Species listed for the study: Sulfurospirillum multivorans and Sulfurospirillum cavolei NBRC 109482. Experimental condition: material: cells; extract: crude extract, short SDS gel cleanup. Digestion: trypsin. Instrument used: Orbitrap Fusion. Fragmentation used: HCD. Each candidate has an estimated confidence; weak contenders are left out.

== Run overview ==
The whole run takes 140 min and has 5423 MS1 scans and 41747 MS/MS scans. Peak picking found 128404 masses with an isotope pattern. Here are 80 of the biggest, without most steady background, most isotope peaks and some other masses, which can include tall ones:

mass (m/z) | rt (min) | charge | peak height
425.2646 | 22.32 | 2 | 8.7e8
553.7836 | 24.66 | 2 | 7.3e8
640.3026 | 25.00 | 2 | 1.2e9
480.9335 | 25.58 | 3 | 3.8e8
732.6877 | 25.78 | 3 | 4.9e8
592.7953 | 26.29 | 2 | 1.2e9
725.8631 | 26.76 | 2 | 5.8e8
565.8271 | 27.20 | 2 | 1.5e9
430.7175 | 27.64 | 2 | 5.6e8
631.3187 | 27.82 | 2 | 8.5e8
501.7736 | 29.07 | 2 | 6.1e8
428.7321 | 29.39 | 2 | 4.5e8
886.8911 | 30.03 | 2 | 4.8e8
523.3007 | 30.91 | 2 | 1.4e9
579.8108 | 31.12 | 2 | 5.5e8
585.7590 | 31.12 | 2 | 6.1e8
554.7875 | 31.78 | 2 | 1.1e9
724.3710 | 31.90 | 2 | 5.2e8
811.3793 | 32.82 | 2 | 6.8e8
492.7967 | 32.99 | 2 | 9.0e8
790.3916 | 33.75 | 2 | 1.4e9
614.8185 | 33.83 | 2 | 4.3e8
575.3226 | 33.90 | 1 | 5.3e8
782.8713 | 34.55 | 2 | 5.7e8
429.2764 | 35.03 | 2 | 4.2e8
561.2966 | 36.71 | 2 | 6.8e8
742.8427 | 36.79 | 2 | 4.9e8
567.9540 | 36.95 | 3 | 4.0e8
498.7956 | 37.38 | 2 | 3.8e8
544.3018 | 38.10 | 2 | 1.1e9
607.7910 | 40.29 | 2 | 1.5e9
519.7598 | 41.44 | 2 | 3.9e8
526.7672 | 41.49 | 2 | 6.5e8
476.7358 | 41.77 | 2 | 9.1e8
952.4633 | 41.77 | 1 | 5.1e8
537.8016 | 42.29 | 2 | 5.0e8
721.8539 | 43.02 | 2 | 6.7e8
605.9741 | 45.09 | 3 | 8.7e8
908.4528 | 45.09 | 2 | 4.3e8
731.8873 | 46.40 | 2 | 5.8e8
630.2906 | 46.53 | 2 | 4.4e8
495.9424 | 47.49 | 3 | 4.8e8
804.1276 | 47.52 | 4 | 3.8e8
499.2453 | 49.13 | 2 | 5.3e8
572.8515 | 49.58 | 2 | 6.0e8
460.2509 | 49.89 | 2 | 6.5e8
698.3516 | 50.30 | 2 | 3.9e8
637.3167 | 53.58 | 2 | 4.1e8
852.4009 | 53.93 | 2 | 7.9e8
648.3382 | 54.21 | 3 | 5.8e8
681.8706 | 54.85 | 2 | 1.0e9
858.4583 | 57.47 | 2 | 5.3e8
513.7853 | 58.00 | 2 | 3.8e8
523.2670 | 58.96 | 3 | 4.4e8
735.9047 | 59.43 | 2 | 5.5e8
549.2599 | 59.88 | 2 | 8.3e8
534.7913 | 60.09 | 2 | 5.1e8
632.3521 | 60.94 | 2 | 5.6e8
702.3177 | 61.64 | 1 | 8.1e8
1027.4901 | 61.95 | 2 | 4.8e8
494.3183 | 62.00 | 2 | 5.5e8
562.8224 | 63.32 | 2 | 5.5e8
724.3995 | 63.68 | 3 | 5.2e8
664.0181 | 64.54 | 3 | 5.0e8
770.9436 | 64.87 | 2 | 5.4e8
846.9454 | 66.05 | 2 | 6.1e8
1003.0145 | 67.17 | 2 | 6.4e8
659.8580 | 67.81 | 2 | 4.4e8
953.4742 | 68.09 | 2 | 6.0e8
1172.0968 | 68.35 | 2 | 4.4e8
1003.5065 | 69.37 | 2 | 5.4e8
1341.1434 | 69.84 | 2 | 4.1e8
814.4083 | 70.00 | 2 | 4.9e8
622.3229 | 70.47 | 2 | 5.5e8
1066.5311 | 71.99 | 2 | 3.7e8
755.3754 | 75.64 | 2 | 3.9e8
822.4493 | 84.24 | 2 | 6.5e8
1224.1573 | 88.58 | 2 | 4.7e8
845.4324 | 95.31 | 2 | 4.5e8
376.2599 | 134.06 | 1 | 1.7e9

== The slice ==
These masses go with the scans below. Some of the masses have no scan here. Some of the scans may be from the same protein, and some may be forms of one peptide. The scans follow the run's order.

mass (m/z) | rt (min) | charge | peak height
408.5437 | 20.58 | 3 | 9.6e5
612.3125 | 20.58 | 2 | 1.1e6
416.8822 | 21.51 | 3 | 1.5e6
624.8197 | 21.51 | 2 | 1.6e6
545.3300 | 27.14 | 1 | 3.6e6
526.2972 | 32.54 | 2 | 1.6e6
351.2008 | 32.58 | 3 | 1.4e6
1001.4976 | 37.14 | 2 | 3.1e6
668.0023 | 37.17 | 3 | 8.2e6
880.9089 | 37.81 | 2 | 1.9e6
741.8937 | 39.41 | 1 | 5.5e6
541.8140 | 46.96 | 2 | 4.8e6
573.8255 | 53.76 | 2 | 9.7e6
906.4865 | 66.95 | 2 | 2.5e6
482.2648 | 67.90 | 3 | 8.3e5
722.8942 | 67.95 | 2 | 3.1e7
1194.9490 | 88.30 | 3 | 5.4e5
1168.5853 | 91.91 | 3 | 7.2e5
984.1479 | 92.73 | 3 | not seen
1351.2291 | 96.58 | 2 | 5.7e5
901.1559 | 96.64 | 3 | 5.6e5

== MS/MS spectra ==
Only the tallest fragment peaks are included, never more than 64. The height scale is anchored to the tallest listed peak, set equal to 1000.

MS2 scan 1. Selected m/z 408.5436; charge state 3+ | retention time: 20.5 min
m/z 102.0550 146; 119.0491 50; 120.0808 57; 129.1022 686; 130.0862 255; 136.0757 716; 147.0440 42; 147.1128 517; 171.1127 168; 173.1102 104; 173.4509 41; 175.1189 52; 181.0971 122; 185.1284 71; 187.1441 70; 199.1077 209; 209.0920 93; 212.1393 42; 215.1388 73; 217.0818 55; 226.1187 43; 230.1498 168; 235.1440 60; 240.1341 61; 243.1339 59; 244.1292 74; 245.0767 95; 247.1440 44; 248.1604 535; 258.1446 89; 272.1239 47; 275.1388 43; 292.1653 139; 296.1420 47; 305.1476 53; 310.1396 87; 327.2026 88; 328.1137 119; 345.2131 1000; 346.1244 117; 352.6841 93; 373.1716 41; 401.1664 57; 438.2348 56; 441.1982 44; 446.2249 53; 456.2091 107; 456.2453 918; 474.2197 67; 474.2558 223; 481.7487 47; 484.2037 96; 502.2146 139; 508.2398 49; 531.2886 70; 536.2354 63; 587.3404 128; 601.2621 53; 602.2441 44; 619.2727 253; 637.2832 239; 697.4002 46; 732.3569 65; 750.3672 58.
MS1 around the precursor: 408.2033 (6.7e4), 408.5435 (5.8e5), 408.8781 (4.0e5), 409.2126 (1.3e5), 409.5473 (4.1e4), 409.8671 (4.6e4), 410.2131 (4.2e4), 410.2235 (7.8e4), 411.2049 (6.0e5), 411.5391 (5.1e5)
Peak assignments: {"imm(E)": 102.0550, "y1-H2O": 129.1022, "y1-NH3": 130.0862, "imm(Y)": 136.0757, "y1": 147.1128, "internal-PT-CO": 171.1127, "y3++": 173.1102, "internal-PT-H2O": 181.0971, "internal-TI-CO": 187.1441, "internal-PT": 199.1077, "internal-TI": 215.1388, "internal-DE-CO": 217.0818, "y2-H2O": 230.1498, "internal-IE": 243.1339, "internal-KD": 244.1292, "internal-DE": 245.0767, "y2": 248.1604, "b2-NH3": 275.1388, "b2": 292.1653, "b5-H2O++": 310.1396, "y3-H2O": 327.2026, "internal-DET-H2O": 328.1137, "y3": 345.2131, "internal-DET": 346.1244, "internal-KDE": 373.1716, "y4-H2O": 456.2453, "internal-KDET": 474.2197, "y4": 474.2558, "a4": 508.2398, "b4": 536.2354, "y5": 587.3404, "b5-H2O": 619.2727, "b5": 637.2832, "b6-H2O": 732.3569, "b6": 750.3672}
Sequence: YKDETIEPTK (0.99)
Source protein: Cell division protein FtsA (ftsA, A0AA86DYH9)

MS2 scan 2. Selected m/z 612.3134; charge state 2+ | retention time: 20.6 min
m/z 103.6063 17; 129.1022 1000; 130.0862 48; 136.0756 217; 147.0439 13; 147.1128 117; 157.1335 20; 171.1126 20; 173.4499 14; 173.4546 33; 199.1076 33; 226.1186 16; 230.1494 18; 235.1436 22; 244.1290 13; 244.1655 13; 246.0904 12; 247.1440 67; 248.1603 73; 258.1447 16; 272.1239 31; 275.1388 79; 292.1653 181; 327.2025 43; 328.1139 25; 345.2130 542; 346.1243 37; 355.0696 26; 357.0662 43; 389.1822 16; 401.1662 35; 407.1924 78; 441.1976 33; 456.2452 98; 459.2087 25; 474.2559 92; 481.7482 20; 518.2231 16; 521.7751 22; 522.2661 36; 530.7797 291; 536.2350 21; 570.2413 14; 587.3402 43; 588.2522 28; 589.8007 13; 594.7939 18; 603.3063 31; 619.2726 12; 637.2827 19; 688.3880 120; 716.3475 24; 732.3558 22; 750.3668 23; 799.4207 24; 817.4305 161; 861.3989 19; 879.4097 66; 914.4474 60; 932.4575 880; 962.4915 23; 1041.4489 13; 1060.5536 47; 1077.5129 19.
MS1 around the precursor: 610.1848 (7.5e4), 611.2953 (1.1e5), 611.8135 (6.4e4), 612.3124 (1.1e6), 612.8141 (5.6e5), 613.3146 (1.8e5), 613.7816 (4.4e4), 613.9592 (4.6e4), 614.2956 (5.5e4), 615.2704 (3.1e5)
The same neutral mass as scan 1, in a different charge state and at about the same time. The peaks in common include scan 1's b4, b5, b6, y1, y2, y3, y4 and y5.
Peak assignments: {"y1-H2O": 129.1022, "y1-NH3": 130.0862, "imm(Y)": 136.0756, "y1": 147.1128, "internal-PT-CO": 171.1126, "internal-PT": 199.1076, "y2-H2O": 230.1494, "internal-KD": 244.1290, "y2": 248.1603, "b2-NH3": 275.1388, "b2": 292.1653, "y3-H2O": 327.2025, "internal-DET-H2O": 328.1139, "y3": 345.2130, "internal-DET": 346.1243, "b3-H2O": 389.1822, "b3": 407.1924, "y4-H2O": 456.2452, "internal-DETI": 459.2087, "y4": 474.2559, "b4-H2O": 518.2231, "y9-H2O++": 521.7751, "y9-NH3++": 522.2661, "y9++": 530.7797, "b4": 536.2350, "y5": 587.3402, "precursor-H2O++": 603.3063, "b5-H2O": 619.2726, "b5": 637.2827, "y6": 688.3880, "b6-H2O": 732.3558, "b6": 750.3668, "y7-H2O": 799.4207, "y7": 817.4305, "b7-H2O": 861.3989, "b7": 879.4097, "y8-H2O": 914.4474, "y8": 932.4575, "y9": 1060.5536, "b9": 1077.5129}
Sequence: YKDETIEPTK (0.99)
Source protein: Cell division protein FtsA (ftsA, A0AA86DYH9)

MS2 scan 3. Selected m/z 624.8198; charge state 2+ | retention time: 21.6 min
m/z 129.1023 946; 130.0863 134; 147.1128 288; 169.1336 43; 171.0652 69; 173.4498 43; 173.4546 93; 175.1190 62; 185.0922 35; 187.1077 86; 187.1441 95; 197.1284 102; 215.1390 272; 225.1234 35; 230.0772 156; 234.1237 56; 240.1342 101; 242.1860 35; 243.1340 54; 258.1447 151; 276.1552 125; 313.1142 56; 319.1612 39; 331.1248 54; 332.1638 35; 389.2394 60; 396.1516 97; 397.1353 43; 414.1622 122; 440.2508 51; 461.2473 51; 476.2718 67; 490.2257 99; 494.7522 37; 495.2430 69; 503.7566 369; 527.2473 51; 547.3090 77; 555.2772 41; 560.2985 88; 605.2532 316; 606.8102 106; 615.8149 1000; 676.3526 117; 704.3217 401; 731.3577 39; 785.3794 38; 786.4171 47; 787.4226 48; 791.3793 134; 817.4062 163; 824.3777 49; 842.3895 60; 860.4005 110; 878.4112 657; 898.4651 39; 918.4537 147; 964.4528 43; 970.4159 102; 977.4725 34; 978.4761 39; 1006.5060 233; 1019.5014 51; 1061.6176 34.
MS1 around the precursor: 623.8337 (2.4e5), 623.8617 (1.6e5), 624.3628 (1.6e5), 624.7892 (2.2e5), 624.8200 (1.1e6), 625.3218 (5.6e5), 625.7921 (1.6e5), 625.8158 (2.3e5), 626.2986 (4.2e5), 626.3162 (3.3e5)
Peak assignments: {"y1-H2O": 129.1023, "y1-NH3": 130.0863, "y1": 147.1128, "a2": 215.1390, "b2-H2O": 225.1234, "internal-LK": 242.1860, "b2": 243.1340, "y2-H2O": 258.1447, "y2": 276.1552, "y3": 389.2394, "b4-H2O": 440.2508, "y4": 476.2718, "y9-H2O++": 494.7522, "y9-NH3++": 495.2430, "y9++": 503.7566, "y5": 547.3090, "b5-H2O": 555.2772, "y10++": 560.2985, "precursor-H2O++": 615.8149, "y6": 676.3526, "y7": 791.3793, "b8-H2O": 842.3895, "b8": 860.4005, "y8": 878.4112, "y9": 1006.5060}
Sequence: ELKSDEASLEK (0.99)
Source protein: ABC transporter, ATP-binding protein (SMUL_1355, A0AA86AL48)

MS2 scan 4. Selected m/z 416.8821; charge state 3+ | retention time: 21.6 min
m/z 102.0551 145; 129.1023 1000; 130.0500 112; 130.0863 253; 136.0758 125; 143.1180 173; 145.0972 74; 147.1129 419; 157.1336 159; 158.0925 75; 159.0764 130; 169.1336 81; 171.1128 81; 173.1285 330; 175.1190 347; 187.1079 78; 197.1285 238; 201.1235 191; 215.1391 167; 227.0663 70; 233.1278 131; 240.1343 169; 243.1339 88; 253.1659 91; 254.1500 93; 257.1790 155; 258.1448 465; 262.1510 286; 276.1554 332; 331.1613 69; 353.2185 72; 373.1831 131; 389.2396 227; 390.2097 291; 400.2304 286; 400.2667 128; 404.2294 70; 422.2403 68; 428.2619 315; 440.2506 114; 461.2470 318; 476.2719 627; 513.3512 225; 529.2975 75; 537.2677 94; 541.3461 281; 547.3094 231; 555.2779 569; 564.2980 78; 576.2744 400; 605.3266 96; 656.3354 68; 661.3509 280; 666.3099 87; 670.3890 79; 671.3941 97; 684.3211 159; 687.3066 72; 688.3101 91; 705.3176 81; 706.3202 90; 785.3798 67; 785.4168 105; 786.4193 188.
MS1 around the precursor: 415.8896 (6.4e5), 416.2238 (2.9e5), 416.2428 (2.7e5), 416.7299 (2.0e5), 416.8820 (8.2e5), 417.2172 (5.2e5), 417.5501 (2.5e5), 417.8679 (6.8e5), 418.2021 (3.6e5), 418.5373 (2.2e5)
The same neutral mass as scan 3, at another charge and at about the same time. Recurring here: scan 3's b2, y1, y2, y3, y4 and y5.
Peak assignments: {"a1": 102.0551, "y1-H2O": 129.1023, "y1-NH3": 130.0863, "y1": 147.1129, "a2": 215.1391, "b2": 243.1339, "y2-H2O": 258.1448, "y2": 276.1554, "internal-KSD": 331.1613, "b3-H2O": 353.2185, "y3": 389.2396, "b4-H2O": 440.2506, "y4": 476.2719, "y5-H2O": 529.2975, "y5": 547.3094, "b5-H2O": 555.2779, "b6-H2O": 684.3211}
Sequence: ELKSDEASLEK (0.99)
Source protein: ABC transporter, ATP-binding protein (SMUL_1355, A0AA86AL48)

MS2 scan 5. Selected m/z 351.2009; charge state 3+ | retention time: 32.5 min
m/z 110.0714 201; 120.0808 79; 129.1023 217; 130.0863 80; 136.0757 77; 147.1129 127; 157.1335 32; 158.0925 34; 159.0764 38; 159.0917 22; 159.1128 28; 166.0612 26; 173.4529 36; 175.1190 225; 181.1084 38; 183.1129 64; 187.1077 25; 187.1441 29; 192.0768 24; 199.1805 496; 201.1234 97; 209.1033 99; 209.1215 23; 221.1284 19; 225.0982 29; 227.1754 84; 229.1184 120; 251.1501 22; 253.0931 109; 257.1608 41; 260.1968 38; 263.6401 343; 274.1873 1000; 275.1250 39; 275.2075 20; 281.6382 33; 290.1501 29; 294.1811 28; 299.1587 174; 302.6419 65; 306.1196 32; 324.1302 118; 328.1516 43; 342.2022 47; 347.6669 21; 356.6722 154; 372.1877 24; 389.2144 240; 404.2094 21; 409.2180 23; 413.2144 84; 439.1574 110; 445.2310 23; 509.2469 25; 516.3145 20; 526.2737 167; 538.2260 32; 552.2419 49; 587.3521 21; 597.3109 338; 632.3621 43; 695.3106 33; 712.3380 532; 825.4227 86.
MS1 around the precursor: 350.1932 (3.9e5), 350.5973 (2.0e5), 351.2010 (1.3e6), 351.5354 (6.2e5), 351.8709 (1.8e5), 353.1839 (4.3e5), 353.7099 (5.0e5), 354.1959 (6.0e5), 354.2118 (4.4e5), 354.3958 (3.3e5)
Peak assignments: {"imm(H)": 110.0714, "y1-NH3": 158.0925, "y1": 175.1190, "internal-AH-CO": 181.1084, "a2": 199.1805, "internal-LD-CO": 201.1234, "internal-AH": 209.1033, "internal-HD-CO": 225.0982, "b2": 227.1754, "internal-LD": 229.1184, "internal-HD": 253.0931, "y2-NH3": 257.1608, "y4++": 263.6401, "y2": 274.1873, "y5-H2O++": 290.1501, "y5++": 299.1587, "internal-DAH": 324.1302, "internal-LLD": 342.2022, "y6-H2O++": 347.6669, "y6++": 356.6722, "y3-NH3": 372.1877, "y3": 389.2144, "y7-H2O++": 404.2094, "y7++": 413.2144, "internal-DAHD": 439.1574, "y4-NH3": 509.2469, "y4": 526.2737, "y5": 597.3109, "y6-NH3": 695.3106, "y6": 712.3380, "y7": 825.4227}
Sequence: ILLDAHDVR (0.99)
Source protein: ABC transporter, ATP-binding protein (SMUL_1355, A0AA86AL48)

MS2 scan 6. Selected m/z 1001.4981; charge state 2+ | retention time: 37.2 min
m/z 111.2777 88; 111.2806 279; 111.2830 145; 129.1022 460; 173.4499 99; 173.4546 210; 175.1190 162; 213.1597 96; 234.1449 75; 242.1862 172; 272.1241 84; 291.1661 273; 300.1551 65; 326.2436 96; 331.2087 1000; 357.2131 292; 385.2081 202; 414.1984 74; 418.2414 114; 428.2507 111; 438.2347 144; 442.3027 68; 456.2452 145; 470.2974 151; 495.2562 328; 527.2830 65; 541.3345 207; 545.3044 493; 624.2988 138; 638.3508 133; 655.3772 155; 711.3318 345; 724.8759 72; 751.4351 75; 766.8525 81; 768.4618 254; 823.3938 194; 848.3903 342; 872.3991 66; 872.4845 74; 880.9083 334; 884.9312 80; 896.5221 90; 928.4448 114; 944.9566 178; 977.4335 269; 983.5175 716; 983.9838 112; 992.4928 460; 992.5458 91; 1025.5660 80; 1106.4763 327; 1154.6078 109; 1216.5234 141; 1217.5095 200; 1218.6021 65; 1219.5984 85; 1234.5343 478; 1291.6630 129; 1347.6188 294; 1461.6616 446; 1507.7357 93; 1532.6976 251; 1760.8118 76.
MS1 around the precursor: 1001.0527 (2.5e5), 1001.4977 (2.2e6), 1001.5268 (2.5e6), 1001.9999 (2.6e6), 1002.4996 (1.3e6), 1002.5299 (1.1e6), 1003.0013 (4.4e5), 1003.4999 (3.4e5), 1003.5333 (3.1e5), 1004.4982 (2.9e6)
Peak assignments: {"y1-H2O": 129.1022, "y2": 234.1449, "b2": 242.1862, "y3": 291.1661, "internal-DLA": 300.1551, "b3": 357.2131, "internal-DLAN": 414.1984, "internal-KDLA": 428.2507, "y4": 438.2347, "a4": 442.3027, "b4": 470.2974, "y5": 495.2562, "b5": 541.3345, "y6": 624.2988, "b6-NH3": 638.3508, "b6": 655.3772, "y7": 711.3318, "b7-NH3": 751.4351, "y14++": 766.8525, "b7": 768.4618, "y15++": 823.3938, "y8": 848.3903, "y16-NH3++": 872.3991, "y16++": 880.9083, "b16++": 884.9312, "b8": 896.5221, "b17++": 928.4448, "y17++": 944.9566, "y9": 977.4335, "precursor-H2O++": 992.4928, "b9": 1025.5660, "y10": 1106.4763, "b10": 1154.6078, "y11-H2O": 1216.5234, "y11-NH3": 1217.5095, "y11": 1234.5343, "b11": 1291.6630, "y12": 1347.6188, "y13": 1461.6616, "b13": 1507.7357, "y14": 1532.6976, "y16": 1760.8118}
Sequence: LKDLANIQEEHSEGFGSK (0.99)
Source protein: Cell division protein FtsA (ftsA, A0AA86DYH9)

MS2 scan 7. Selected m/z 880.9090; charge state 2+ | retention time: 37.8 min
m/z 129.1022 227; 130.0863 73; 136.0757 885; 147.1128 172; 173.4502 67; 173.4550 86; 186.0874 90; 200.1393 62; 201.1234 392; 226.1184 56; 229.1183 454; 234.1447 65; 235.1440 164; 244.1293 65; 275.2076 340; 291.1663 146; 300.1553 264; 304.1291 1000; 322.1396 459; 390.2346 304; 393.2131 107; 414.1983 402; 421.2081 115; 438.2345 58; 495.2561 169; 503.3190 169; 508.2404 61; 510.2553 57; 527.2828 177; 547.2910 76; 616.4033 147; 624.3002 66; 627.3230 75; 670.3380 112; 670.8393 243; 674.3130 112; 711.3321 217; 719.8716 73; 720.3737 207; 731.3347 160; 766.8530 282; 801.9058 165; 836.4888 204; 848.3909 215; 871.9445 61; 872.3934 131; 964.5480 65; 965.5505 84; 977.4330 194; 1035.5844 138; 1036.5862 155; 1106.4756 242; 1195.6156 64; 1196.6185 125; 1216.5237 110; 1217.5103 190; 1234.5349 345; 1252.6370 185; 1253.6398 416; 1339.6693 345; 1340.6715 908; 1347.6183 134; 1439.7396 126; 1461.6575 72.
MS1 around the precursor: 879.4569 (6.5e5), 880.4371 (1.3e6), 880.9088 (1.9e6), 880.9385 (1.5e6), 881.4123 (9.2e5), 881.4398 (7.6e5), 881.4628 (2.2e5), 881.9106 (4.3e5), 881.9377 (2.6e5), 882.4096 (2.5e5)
Relative to scan 6, the neutral mass is about 241.18 Da lighter. The peaks in common include scan 6's y7, y8, y9, y10, y11, y12, y13 and y14++. Moved by the same mass: scan 6's b4 to 229.1183 (b2 here), b5 to 300.1553 (b3 here), b6 to 414.1983 (b4 here), b7 to 527.2828 (b5 here).
Peak assignments: {"y1-H2O": 129.1022, "y1-NH3": 130.0863, "y1": 147.1128, "a2": 201.1234, "b2": 229.1183, "y2": 234.1447, "y3": 291.1663, "b3": 300.1553, "b4": 414.1983, "y4-NH3": 421.2081, "y4": 438.2345, "y5": 495.2561, "b5-NH3": 510.2553, "b5": 527.2828, "y6": 624.3002, "y12++": 674.3130, "y7": 711.3321, "y13++": 731.3347, "y14++": 766.8530, "y8": 848.3909, "precursor-NH3++": 872.3934, "y9": 977.4330, "y10": 1106.4756, "y11-H2O": 1216.5237, "y11-NH3": 1217.5103, "y11": 1234.5349, "y12": 1347.6183, "y13": 1461.6575}
Sequence: DLANIQEEHSEGFGSK (0.99)
Source protein: Cell division protein FtsA (ftsA, A0AA86DYH9)
Likely interfering peptide: GTYVSGC(cam)AQGYLIDKK (2+, m/z 880.44): y2 275.2076, b3 322.1396, y3 390.2346, y4 503.3190, b5 508.2404, y5 616.4033, y7 836.4888, y8 964.5480, y9 1035.5844, y10 1195.6156, y11 1252.6370, y12 1339.6693

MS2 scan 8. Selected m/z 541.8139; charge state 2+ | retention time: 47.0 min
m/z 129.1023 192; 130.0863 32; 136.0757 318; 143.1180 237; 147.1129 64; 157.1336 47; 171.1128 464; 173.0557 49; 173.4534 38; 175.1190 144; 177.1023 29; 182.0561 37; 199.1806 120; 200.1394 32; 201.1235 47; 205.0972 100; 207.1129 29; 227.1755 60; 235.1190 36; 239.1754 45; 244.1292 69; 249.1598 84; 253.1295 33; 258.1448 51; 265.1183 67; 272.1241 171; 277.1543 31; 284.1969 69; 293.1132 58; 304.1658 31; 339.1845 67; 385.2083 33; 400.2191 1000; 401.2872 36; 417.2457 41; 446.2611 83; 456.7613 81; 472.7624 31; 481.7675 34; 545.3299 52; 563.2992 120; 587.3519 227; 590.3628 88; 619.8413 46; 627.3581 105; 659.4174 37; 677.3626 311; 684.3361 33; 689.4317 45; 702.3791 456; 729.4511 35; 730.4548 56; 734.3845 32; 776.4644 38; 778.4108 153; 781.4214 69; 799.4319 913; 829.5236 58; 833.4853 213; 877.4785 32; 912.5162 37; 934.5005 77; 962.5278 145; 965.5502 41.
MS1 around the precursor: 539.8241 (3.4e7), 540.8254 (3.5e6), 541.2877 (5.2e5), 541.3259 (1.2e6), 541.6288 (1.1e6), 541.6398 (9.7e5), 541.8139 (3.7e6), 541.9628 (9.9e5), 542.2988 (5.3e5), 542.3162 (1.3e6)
Peak assignments: -
Sequence: no reliable match
A peptide near this m/z would explain some peaks: DGVIIYEGSVSSLKR (3+, m/z 541.63): b2 173.0557, y1 175.1190, b3 272.1241, b4 385.2083, y5 590.3628, y6 689.4317, y7 776.4644, y8 833.4853, y9 962.5278

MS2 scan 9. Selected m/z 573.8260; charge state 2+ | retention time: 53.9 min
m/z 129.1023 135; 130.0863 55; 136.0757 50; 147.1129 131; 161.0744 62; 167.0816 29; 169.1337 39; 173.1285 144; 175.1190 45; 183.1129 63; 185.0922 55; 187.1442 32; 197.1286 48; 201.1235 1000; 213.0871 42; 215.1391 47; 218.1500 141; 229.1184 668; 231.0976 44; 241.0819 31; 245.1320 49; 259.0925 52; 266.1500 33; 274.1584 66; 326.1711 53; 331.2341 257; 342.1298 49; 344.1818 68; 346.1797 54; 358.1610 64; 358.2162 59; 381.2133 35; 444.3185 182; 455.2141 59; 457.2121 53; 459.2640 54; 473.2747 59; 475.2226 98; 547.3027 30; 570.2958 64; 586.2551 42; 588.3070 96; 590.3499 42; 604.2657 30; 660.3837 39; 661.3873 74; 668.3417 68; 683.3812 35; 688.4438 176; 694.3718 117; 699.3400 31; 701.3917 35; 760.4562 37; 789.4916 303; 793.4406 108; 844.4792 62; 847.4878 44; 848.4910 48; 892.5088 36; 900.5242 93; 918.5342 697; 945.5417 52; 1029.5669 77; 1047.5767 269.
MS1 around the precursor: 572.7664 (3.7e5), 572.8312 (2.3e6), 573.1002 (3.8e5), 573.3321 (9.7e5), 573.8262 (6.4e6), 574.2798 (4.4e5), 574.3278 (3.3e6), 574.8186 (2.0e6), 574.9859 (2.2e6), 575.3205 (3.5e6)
Peak assignments: {"y1-H2O": 129.1023, "y1-NH3": 130.0863, "y1": 147.1129, "internal-TL-CO": 187.1442, "internal-TL-H2O": 197.1286, "a2": 201.1235, "internal-ET-H2O": 213.0871, "internal-TL": 215.1391, "y2": 218.1500, "b2": 229.1184, "internal-ET": 231.0976, "internal-EE-H2O": 241.0819, "internal-LM": 245.1320, "internal-EE": 259.0925, "internal-ETL-H2O": 326.1711, "y3": 331.2341, "internal-ETL": 344.1818, "internal-TLM": 346.1797, "b3": 358.1610, "internal-LMI": 358.2162, "y4": 444.3185, "internal-TLMI": 459.2640, "internal-ETLM": 475.2226, "y6": 688.4438, "y7": 789.4916, "y8-H2O": 900.5242, "y8": 918.5342, "y9-H2O": 1029.5669, "y9": 1047.5767}
Sequence: VEETLMILAK (0.99)
Source protein: Cell division protein FtsA (ftsA, A0AA86DYH9)

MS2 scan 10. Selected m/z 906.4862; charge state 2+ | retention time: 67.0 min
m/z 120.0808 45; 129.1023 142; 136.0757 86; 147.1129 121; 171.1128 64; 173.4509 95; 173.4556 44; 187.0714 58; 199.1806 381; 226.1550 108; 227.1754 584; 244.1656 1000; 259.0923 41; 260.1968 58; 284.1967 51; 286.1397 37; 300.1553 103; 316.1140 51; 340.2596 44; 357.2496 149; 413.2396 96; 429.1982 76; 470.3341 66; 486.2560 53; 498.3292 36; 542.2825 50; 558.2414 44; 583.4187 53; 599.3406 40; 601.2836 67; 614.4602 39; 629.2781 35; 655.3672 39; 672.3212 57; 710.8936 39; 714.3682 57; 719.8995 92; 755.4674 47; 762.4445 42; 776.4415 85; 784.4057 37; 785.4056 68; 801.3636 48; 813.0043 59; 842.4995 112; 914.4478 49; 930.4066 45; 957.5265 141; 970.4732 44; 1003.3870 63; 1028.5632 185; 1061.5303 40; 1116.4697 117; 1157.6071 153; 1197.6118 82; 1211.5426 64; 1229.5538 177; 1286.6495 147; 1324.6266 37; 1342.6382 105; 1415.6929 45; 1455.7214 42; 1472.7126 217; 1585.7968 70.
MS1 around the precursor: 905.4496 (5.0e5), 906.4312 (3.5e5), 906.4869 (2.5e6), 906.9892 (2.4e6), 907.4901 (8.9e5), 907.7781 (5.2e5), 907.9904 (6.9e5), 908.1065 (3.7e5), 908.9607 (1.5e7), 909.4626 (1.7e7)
Peak assignments: {"y1-H2O": 129.1023, "y1": 147.1129, "internal-LG": 171.1128, "internal-GE": 187.0714, "a2": 199.1806, "y2-H2O": 226.1550, "b2": 227.1754, "y2": 244.1656, "internal-EE": 259.0923, "internal-LLG": 284.1967, "internal-GDI": 286.1397, "internal-LGE": 300.1553, "internal-GEE": 316.1140, "b3": 340.2596, "y3": 357.2496, "y8-NH3++": 413.2396, "internal-LGEE": 429.1982, "y4": 470.3341, "y5": 583.4187, "b6": 655.3672, "y7": 755.4674, "b7": 784.4057, "y8": 842.4995, "y9": 957.5265, "b9": 970.4732, "y10": 1028.5632, "y11": 1157.6071, "b12-H2O": 1211.5426, "b12": 1229.5538, "y12": 1286.6495, "b13-H2O": 1324.6266, "b13": 1342.6382, "y13": 1415.6929, "b14": 1455.7214, "y14": 1472.7126, "y15": 1585.7968}
Sequence: ILLGEEEADSGDILIPK (0.99)
Source protein: ABC transporter, ATP-binding protein (SMUL_1355, A0AA86AL48)

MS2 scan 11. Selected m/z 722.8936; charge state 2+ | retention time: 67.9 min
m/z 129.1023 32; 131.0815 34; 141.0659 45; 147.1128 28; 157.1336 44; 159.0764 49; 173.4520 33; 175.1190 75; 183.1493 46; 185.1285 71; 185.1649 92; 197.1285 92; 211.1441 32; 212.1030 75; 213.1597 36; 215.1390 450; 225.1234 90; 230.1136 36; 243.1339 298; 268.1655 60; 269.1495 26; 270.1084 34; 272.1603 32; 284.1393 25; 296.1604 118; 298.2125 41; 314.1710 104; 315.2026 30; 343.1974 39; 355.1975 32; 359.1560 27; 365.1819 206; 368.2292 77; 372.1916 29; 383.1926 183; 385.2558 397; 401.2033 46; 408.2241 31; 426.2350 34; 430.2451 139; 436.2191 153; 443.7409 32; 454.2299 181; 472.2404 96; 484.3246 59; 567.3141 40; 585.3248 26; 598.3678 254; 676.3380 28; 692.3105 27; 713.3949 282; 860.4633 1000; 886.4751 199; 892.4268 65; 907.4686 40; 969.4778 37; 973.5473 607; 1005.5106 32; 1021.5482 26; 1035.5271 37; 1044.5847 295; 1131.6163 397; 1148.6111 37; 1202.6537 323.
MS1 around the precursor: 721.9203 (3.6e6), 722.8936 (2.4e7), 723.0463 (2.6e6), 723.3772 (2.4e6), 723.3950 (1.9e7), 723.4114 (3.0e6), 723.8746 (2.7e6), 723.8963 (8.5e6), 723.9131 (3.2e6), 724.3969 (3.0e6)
Peak assignments: {"internal-AS-CO": 131.0815, "internal-AS-H2O": 141.0659, "internal-LA-CO": 157.1336, "internal-AS": 159.0764, "y1": 175.1190, "internal-PI-CO": 183.1493, "internal-LA": 185.1285, "internal-VP": 197.1285, "internal-PI": 211.1441, "internal-ASA-H2O": 212.1030, "a2": 215.1390, "b2-H2O": 225.1234, "internal-ASA": 230.1136, "b2": 243.1339, "internal-LAS": 272.1603, "b3-H2O": 296.1604, "b3": 314.1710, "internal-LASA": 343.1974, "y3-NH3": 368.2292, "b4-H2O": 383.1926, "y3": 385.2558, "b4": 401.2033, "b5-H2O": 454.2299, "b5": 472.2404, "y4": 484.3246, "b6-H2O": 567.3141, "b6": 585.3248, "y5": 598.3678, "y6": 713.3949, "y7": 860.4633, "y8": 973.5473, "y9": 1044.5847, "y10": 1131.6163, "y11": 1202.6537}
Sequence: ELASAIFDNVPIR (0.99)
Source protein: Cell division protein FtsA (ftsA, A0AA86DYH9)

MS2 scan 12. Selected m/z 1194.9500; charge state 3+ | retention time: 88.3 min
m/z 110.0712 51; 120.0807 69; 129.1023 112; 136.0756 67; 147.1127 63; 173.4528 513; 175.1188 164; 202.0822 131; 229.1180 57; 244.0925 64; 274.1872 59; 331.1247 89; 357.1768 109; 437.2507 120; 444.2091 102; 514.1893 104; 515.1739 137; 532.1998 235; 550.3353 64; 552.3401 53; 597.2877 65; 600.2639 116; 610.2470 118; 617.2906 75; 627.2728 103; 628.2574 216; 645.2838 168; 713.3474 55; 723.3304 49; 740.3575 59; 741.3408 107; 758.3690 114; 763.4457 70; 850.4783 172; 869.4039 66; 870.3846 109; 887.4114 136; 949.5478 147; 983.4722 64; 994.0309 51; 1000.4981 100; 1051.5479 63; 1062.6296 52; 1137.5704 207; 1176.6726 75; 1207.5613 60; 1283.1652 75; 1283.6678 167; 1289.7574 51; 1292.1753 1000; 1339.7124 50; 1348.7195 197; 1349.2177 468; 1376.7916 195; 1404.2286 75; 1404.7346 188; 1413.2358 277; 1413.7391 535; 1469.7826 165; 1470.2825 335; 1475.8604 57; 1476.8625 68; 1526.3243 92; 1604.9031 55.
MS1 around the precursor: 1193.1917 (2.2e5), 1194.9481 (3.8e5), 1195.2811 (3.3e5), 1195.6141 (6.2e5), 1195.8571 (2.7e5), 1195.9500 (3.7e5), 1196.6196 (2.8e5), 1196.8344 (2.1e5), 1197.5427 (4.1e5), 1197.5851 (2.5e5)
Peak assignments: {"imm(H)": 110.0712, "imm(Y)": 136.0756, "y1": 175.1188, "b2": 202.0822, "internal-EV": 229.1180, "internal-NE": 244.0925, "y2": 274.1872, "internal-SNE": 331.1247, "internal-NEL": 357.1768, "y3": 437.2507, "internal-SNEL": 444.2091, "b5-H2O": 514.1893, "b5-NH3": 515.1739, "b5": 532.1998, "y4": 550.3353, "internal-PVIGDD": 597.2877, "a6": 617.2906, "b6-H2O": 627.2728, "b6-NH3": 628.2574, "b6": 645.2838, "b7-H2O": 740.3575, "b7-NH3": 741.3408, "b7": 758.3690, "y6": 763.4457, "y7": 850.4783, "b8-H2O": 869.4039, "b8-NH3": 870.3846, "b8": 887.4114, "y8": 949.5478, "b9-NH3": 983.4722, "y18++": 994.0309, "b9": 1000.4981, "y19++": 1051.5479, "y9": 1062.6296, "y21++": 1137.5704, "y10": 1176.6726, "y24-H2O++": 1283.1652, "y24-NH3++": 1283.6678, "y11": 1289.7574, "y24++": 1292.1753, "y25-H2O++": 1339.7124, "y25++": 1348.7195, "y25++ isotope": 1349.2177, "y12": 1376.7916, "y26-H2O++": 1404.2286, "y26-NH3++": 1404.7346, "y26++": 1413.2358, "y26++ isotope": 1413.7391, "y27++": 1469.7826, "y27++ isotope": 1470.2825, "y13": 1475.8604, "y13 isotope": 1476.8625, "y28++": 1526.3243, "y14": 1604.9031}
Sequence: SNSNELIELPVIGDDGSTHEVSLNIVSNVIYVR (0.99)
Source protein: Cell division protein FtsA (ftsA, A0AA86DYH9)

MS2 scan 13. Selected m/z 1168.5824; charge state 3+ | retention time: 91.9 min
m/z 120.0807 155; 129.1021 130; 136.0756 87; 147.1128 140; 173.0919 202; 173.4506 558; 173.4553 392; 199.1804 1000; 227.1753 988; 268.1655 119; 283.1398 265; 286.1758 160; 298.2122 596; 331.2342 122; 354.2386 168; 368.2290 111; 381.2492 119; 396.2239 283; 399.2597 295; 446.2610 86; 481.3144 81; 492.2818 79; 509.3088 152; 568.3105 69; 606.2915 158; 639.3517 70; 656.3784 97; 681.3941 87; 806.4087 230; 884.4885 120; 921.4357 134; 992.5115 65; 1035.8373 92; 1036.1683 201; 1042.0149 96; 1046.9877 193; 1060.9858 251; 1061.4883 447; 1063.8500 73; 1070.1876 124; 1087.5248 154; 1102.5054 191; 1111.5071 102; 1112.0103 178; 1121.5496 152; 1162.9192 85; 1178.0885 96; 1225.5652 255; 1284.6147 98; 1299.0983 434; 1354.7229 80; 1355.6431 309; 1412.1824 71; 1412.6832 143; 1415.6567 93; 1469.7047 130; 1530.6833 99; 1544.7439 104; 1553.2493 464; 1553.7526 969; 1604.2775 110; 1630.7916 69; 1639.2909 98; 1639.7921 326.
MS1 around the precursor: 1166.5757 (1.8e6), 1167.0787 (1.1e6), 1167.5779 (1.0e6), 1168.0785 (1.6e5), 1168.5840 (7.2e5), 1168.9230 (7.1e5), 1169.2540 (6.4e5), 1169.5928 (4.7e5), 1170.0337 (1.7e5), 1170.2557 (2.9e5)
Peak assignments: {"imm(F)": 120.0807, "y1-H2O": 129.1021, "imm(Y)": 136.0756, "y1": 147.1128, "internal-AT": 173.0919, "a2": 199.1804, "b2": 227.1753, "internal-IAT-H2O": 268.1655, "internal-PAN": 283.1398, "internal-IAT": 286.1758, "b3": 298.2122, "y3": 331.2342, "b4-H2O": 381.2492, "internal-PANL": 396.2239, "b4": 399.2597, "y4": 446.2610, "internal-PANLL": 509.3088, "y5": 606.2915, "internal-PANLLF": 656.3784, "b7": 681.3941, "y7": 806.4087, "y8": 921.4357, "y18++": 1046.9877, "y19-H2O++": 1102.5054, "y19++": 1111.5071, "y19++ isotope": 1112.0103, "y10": 1121.5496, "precursor-NH3+++": 1162.9192, "y21++": 1225.5652, "y11": 1284.6147, "y22++": 1299.0983, "y23++": 1355.6431, "y24++": 1412.1824, "y24++ isotope": 1412.6832, "y12": 1415.6567, "y13": 1530.6833, "y27-NH3++": 1544.7439, "y27++": 1553.2493, "y27++ isotope": 1553.7526, "y29-NH3++": 1630.7916, "y29++": 1639.2909, "y29++ isotope": 1639.7921}
Sequence: IIATPANLLFLDEPTNHLDMYSIDSLC(cam)DAIK (0.99)
Source protein: ABC transporter, ATP-binding protein (SMUL_1355, A0AA86AL48)

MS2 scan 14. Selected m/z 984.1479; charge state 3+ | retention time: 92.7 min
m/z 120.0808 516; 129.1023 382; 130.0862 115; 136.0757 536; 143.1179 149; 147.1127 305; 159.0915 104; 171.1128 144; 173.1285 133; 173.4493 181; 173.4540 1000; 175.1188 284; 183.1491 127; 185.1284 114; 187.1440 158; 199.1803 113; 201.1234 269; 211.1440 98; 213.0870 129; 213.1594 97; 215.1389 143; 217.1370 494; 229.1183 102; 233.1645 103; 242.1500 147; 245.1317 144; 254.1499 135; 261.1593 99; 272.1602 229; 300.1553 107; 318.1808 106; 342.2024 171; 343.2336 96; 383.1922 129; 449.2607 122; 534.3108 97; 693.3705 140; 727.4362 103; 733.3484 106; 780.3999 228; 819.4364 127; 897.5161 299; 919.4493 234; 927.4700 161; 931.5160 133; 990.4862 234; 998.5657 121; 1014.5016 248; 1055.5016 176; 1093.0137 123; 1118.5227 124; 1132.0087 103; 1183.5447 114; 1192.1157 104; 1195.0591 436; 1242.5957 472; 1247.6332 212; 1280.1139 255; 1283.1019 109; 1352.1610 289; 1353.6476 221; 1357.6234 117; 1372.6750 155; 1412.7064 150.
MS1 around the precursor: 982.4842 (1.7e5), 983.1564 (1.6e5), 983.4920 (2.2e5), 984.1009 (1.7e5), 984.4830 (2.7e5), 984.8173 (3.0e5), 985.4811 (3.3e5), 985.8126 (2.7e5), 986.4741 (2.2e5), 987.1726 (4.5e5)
Peak assignments: {"imm(F)": 120.0808, "imm(Y)": 136.0757, "y1": 175.1188, "a2": 217.1370, "b2": 245.1317, "internal-LFG": 318.1808, "y6": 693.3705, "y7": 780.3999, "y8": 927.4700, "y9": 1014.5016, "y19++": 1093.0137, "y21++": 1195.0591, "y11": 1242.5957, "y23++": 1280.1139, "y24++": 1353.6476, "y12": 1357.6234}
Sequence: MLFGLGFLQDDLDKDPMSFSGGYQIR (0.90)
Source protein: ABC transporter, ATP-binding protein (SMUL_1355, A0AA86AL48)

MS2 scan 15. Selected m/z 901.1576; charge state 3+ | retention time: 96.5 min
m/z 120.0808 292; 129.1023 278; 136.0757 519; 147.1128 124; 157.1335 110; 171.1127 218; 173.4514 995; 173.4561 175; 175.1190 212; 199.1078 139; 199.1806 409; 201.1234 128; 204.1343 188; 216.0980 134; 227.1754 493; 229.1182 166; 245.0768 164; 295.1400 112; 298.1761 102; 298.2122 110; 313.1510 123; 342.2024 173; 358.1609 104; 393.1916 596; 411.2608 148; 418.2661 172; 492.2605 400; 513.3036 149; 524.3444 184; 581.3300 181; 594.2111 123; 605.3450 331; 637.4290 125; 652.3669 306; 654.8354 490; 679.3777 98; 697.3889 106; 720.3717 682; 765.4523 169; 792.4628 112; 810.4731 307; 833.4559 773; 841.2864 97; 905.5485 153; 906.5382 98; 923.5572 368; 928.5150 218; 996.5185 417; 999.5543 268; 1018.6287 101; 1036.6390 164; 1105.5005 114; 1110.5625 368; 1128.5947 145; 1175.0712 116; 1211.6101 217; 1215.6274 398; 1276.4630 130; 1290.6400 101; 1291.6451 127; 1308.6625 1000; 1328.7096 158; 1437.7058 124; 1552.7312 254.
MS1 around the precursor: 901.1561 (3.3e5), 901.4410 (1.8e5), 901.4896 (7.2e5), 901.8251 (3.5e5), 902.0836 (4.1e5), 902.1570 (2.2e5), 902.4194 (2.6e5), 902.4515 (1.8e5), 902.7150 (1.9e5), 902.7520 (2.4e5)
Peak assignments: {"imm(Y)": 136.0757, "internal-PT-CO": 171.1127, "y1": 175.1190, "internal-PT": 199.1078, "a2": 199.1806, "internal-SL": 201.1234, "internal-TN": 216.0980, "b2": 227.1754, "internal-LD": 229.1182, "internal-DE": 245.0768, "internal-TNP-H2O": 295.1400, "internal-PSL": 298.1761, "b3": 298.2122, "internal-TNP": 313.1510, "internal-LLD": 342.2024, "internal-LDE": 358.1609, "y3": 393.1916, "internal-PSLL": 411.2608, "y4": 492.2605, "b5": 513.3036, "internal-PSLLL": 524.3444, "y5": 605.3450, "internal-PSLLLL": 637.4290, "y11++": 654.8354, "b7-H2O": 679.3777, "b7": 697.3889, "y6": 720.3717, "b8-H2O": 792.4628, "b8": 810.4731, "y7": 833.4559, "b9-H2O": 905.5485, "b9-NH3": 906.5382, "b9": 923.5572, "y8": 996.5185, "b10-H2O": 1018.6287, "b10": 1036.6390, "y9": 1110.5625, "y10": 1211.6101, "y11-NH3": 1291.6451, "y11": 1308.6625, "y12": 1437.7058, "y13": 1552.7312}
Sequence: LLATNPSLLLLDEPTNYLDIVSMR (0.99)
Source protein: ABC transporter, ATP-binding protein (SMUL_1355, A0AA86AL48)

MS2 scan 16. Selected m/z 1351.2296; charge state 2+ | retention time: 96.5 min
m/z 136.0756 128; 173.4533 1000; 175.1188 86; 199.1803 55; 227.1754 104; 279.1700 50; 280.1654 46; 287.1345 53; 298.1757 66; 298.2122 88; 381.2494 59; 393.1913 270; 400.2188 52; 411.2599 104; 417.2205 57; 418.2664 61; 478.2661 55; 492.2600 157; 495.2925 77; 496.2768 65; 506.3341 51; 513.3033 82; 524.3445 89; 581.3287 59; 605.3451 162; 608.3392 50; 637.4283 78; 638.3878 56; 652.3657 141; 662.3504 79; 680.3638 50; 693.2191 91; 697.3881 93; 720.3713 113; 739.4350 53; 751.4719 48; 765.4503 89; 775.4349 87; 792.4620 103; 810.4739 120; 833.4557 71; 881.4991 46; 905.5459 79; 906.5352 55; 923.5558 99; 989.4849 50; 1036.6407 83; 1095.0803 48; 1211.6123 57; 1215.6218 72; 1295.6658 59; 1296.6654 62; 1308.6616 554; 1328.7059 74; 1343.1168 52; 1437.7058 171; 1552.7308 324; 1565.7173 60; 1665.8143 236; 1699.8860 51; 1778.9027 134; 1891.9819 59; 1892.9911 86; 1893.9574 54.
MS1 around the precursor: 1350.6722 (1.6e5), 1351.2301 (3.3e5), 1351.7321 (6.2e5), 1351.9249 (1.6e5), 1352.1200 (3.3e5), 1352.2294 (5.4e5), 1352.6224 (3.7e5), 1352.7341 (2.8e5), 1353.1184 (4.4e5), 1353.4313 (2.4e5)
The same neutral mass as scan 15, at another charge and at about the same time. Shared peaks include scan 15's y4, y5, y6, y7, y10, y11, y12 and y13.
Peak assignments: {"imm(Y)": 136.0756, "y1": 175.1188, "a2": 199.1803, "b2": 227.1754, "internal-PSL-H2O": 280.1654, "internal-ATN": 287.1345, "internal-PSL": 298.1757, "b3": 298.2122, "b4-H2O": 381.2494, "y3": 393.1913, "internal-LATN": 400.2188, "internal-PSLL": 411.2599, "y4": 492.2600, "b5-H2O": 495.2925, "b5-NH3": 496.2768, "b5": 513.3033, "internal-PSLLL": 524.3445, "y5": 605.3451, "internal-PSLLLL": 637.4283, "b7-NH3": 680.3638, "b7": 697.3881, "y6": 720.3713, "b8-H2O": 792.4620, "b8": 810.4739, "y7": 833.4557, "b9-H2O": 905.5459, "b9-NH3": 906.5352, "b9": 923.5558, "b10": 1036.6407, "y19++": 1095.0803, "y10": 1211.6123, "y11": 1308.6616, "y12": 1437.7058, "y13": 1552.7308, "y14": 1665.8143, "y15": 1778.9027, "y16": 1891.9819, "y16 isotope": 1892.9911}
Sequence: LLATNPSLLLLDEPTNYLDIVSMR (0.99)
Source protein: ABC transporter, ATP-binding protein (SMUL_1355, A0AA86AL48)
Likely interfering peptide: QMYDGDMYGSGAVLSEAYIAYTIGK (2+, m/z 1352.12): y4 418.2664, y5 581.3287, y6 652.3657, y7 765.4503, y11 1215.6218, y12 1328.7059, y17 1699.8860

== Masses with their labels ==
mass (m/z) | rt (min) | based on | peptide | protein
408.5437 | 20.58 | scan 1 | YKDETIEPTK | ftsA
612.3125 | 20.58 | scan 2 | YKDETIEPTK | ftsA
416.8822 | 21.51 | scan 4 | ELKSDEASLEK | ABC transporter, ATP-binding protein (A0AA86AL48)
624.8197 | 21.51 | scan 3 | ELKSDEASLEK | ABC transporter, ATP-binding protein (A0AA86AL48)
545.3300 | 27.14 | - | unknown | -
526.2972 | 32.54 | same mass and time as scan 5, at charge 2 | ILLDAHDVR | ABC transporter, ATP-binding protein (A0AA86AL48)
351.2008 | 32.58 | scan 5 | ILLDAHDVR | ABC transporter, ATP-binding protein (A0AA86AL48)
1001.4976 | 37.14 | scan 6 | LKDLANIQEEHSEGFGSK | ftsA
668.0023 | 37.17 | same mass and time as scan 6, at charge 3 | LKDLANIQEEHSEGFGSK | ftsA
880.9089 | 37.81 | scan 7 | DLANIQEEHSEGFGSK | ftsA
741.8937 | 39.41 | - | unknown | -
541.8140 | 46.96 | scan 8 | unknown | -
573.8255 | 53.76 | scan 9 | VEETLMILAK | ftsA
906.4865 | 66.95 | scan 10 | ILLGEEEADSGDILIPK | ABC transporter, ATP-binding protein (A0AA86AL48)
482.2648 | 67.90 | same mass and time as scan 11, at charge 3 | ELASAIFDNVPIR | ftsA
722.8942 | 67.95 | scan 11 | ELASAIFDNVPIR | ftsA
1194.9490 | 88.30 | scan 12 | SNSNELIELPVIGDDGSTHEVSLNIVSNVIYVR | ftsA
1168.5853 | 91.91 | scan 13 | IIATPANLLFLDEPTNHLDMYSIDSLC(cam)DAIK | ABC transporter, ATP-binding protein (A0AA86AL48)
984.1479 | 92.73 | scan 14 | MLFGLGFLQDDLDKDPMSFSGGYQIR | ABC transporter, ATP-binding protein (A0AA86AL48)
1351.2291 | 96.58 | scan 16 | LLATNPSLLLLDEPTNYLDIVSMR | ABC transporter, ATP-binding protein (A0AA86AL48)
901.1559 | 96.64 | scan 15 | LLATNPSLLLLDEPTNYLDIVSMR | ABC transporter, ATP-binding protein (A0AA86AL48)

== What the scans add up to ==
- Scans 1, 2, 6, 7, 9, 11 and 12: 6 peptides of Cell division protein FtsA (ftsA, A0AA86DYH9). These scans cover residues 262-304, 333-345, 391-400 and 432-449 of its 458 residues.
- Scans 3, 4, 5, 10, 13, 14, 15 and 16: 6 peptides of ABC transporter, ATP-binding protein (SMUL_1355, A0AA86AL48). These scans cover residues 46-62, 102-127, 133-156, 281-289, 415-445 and 572-582 of its 610 residues.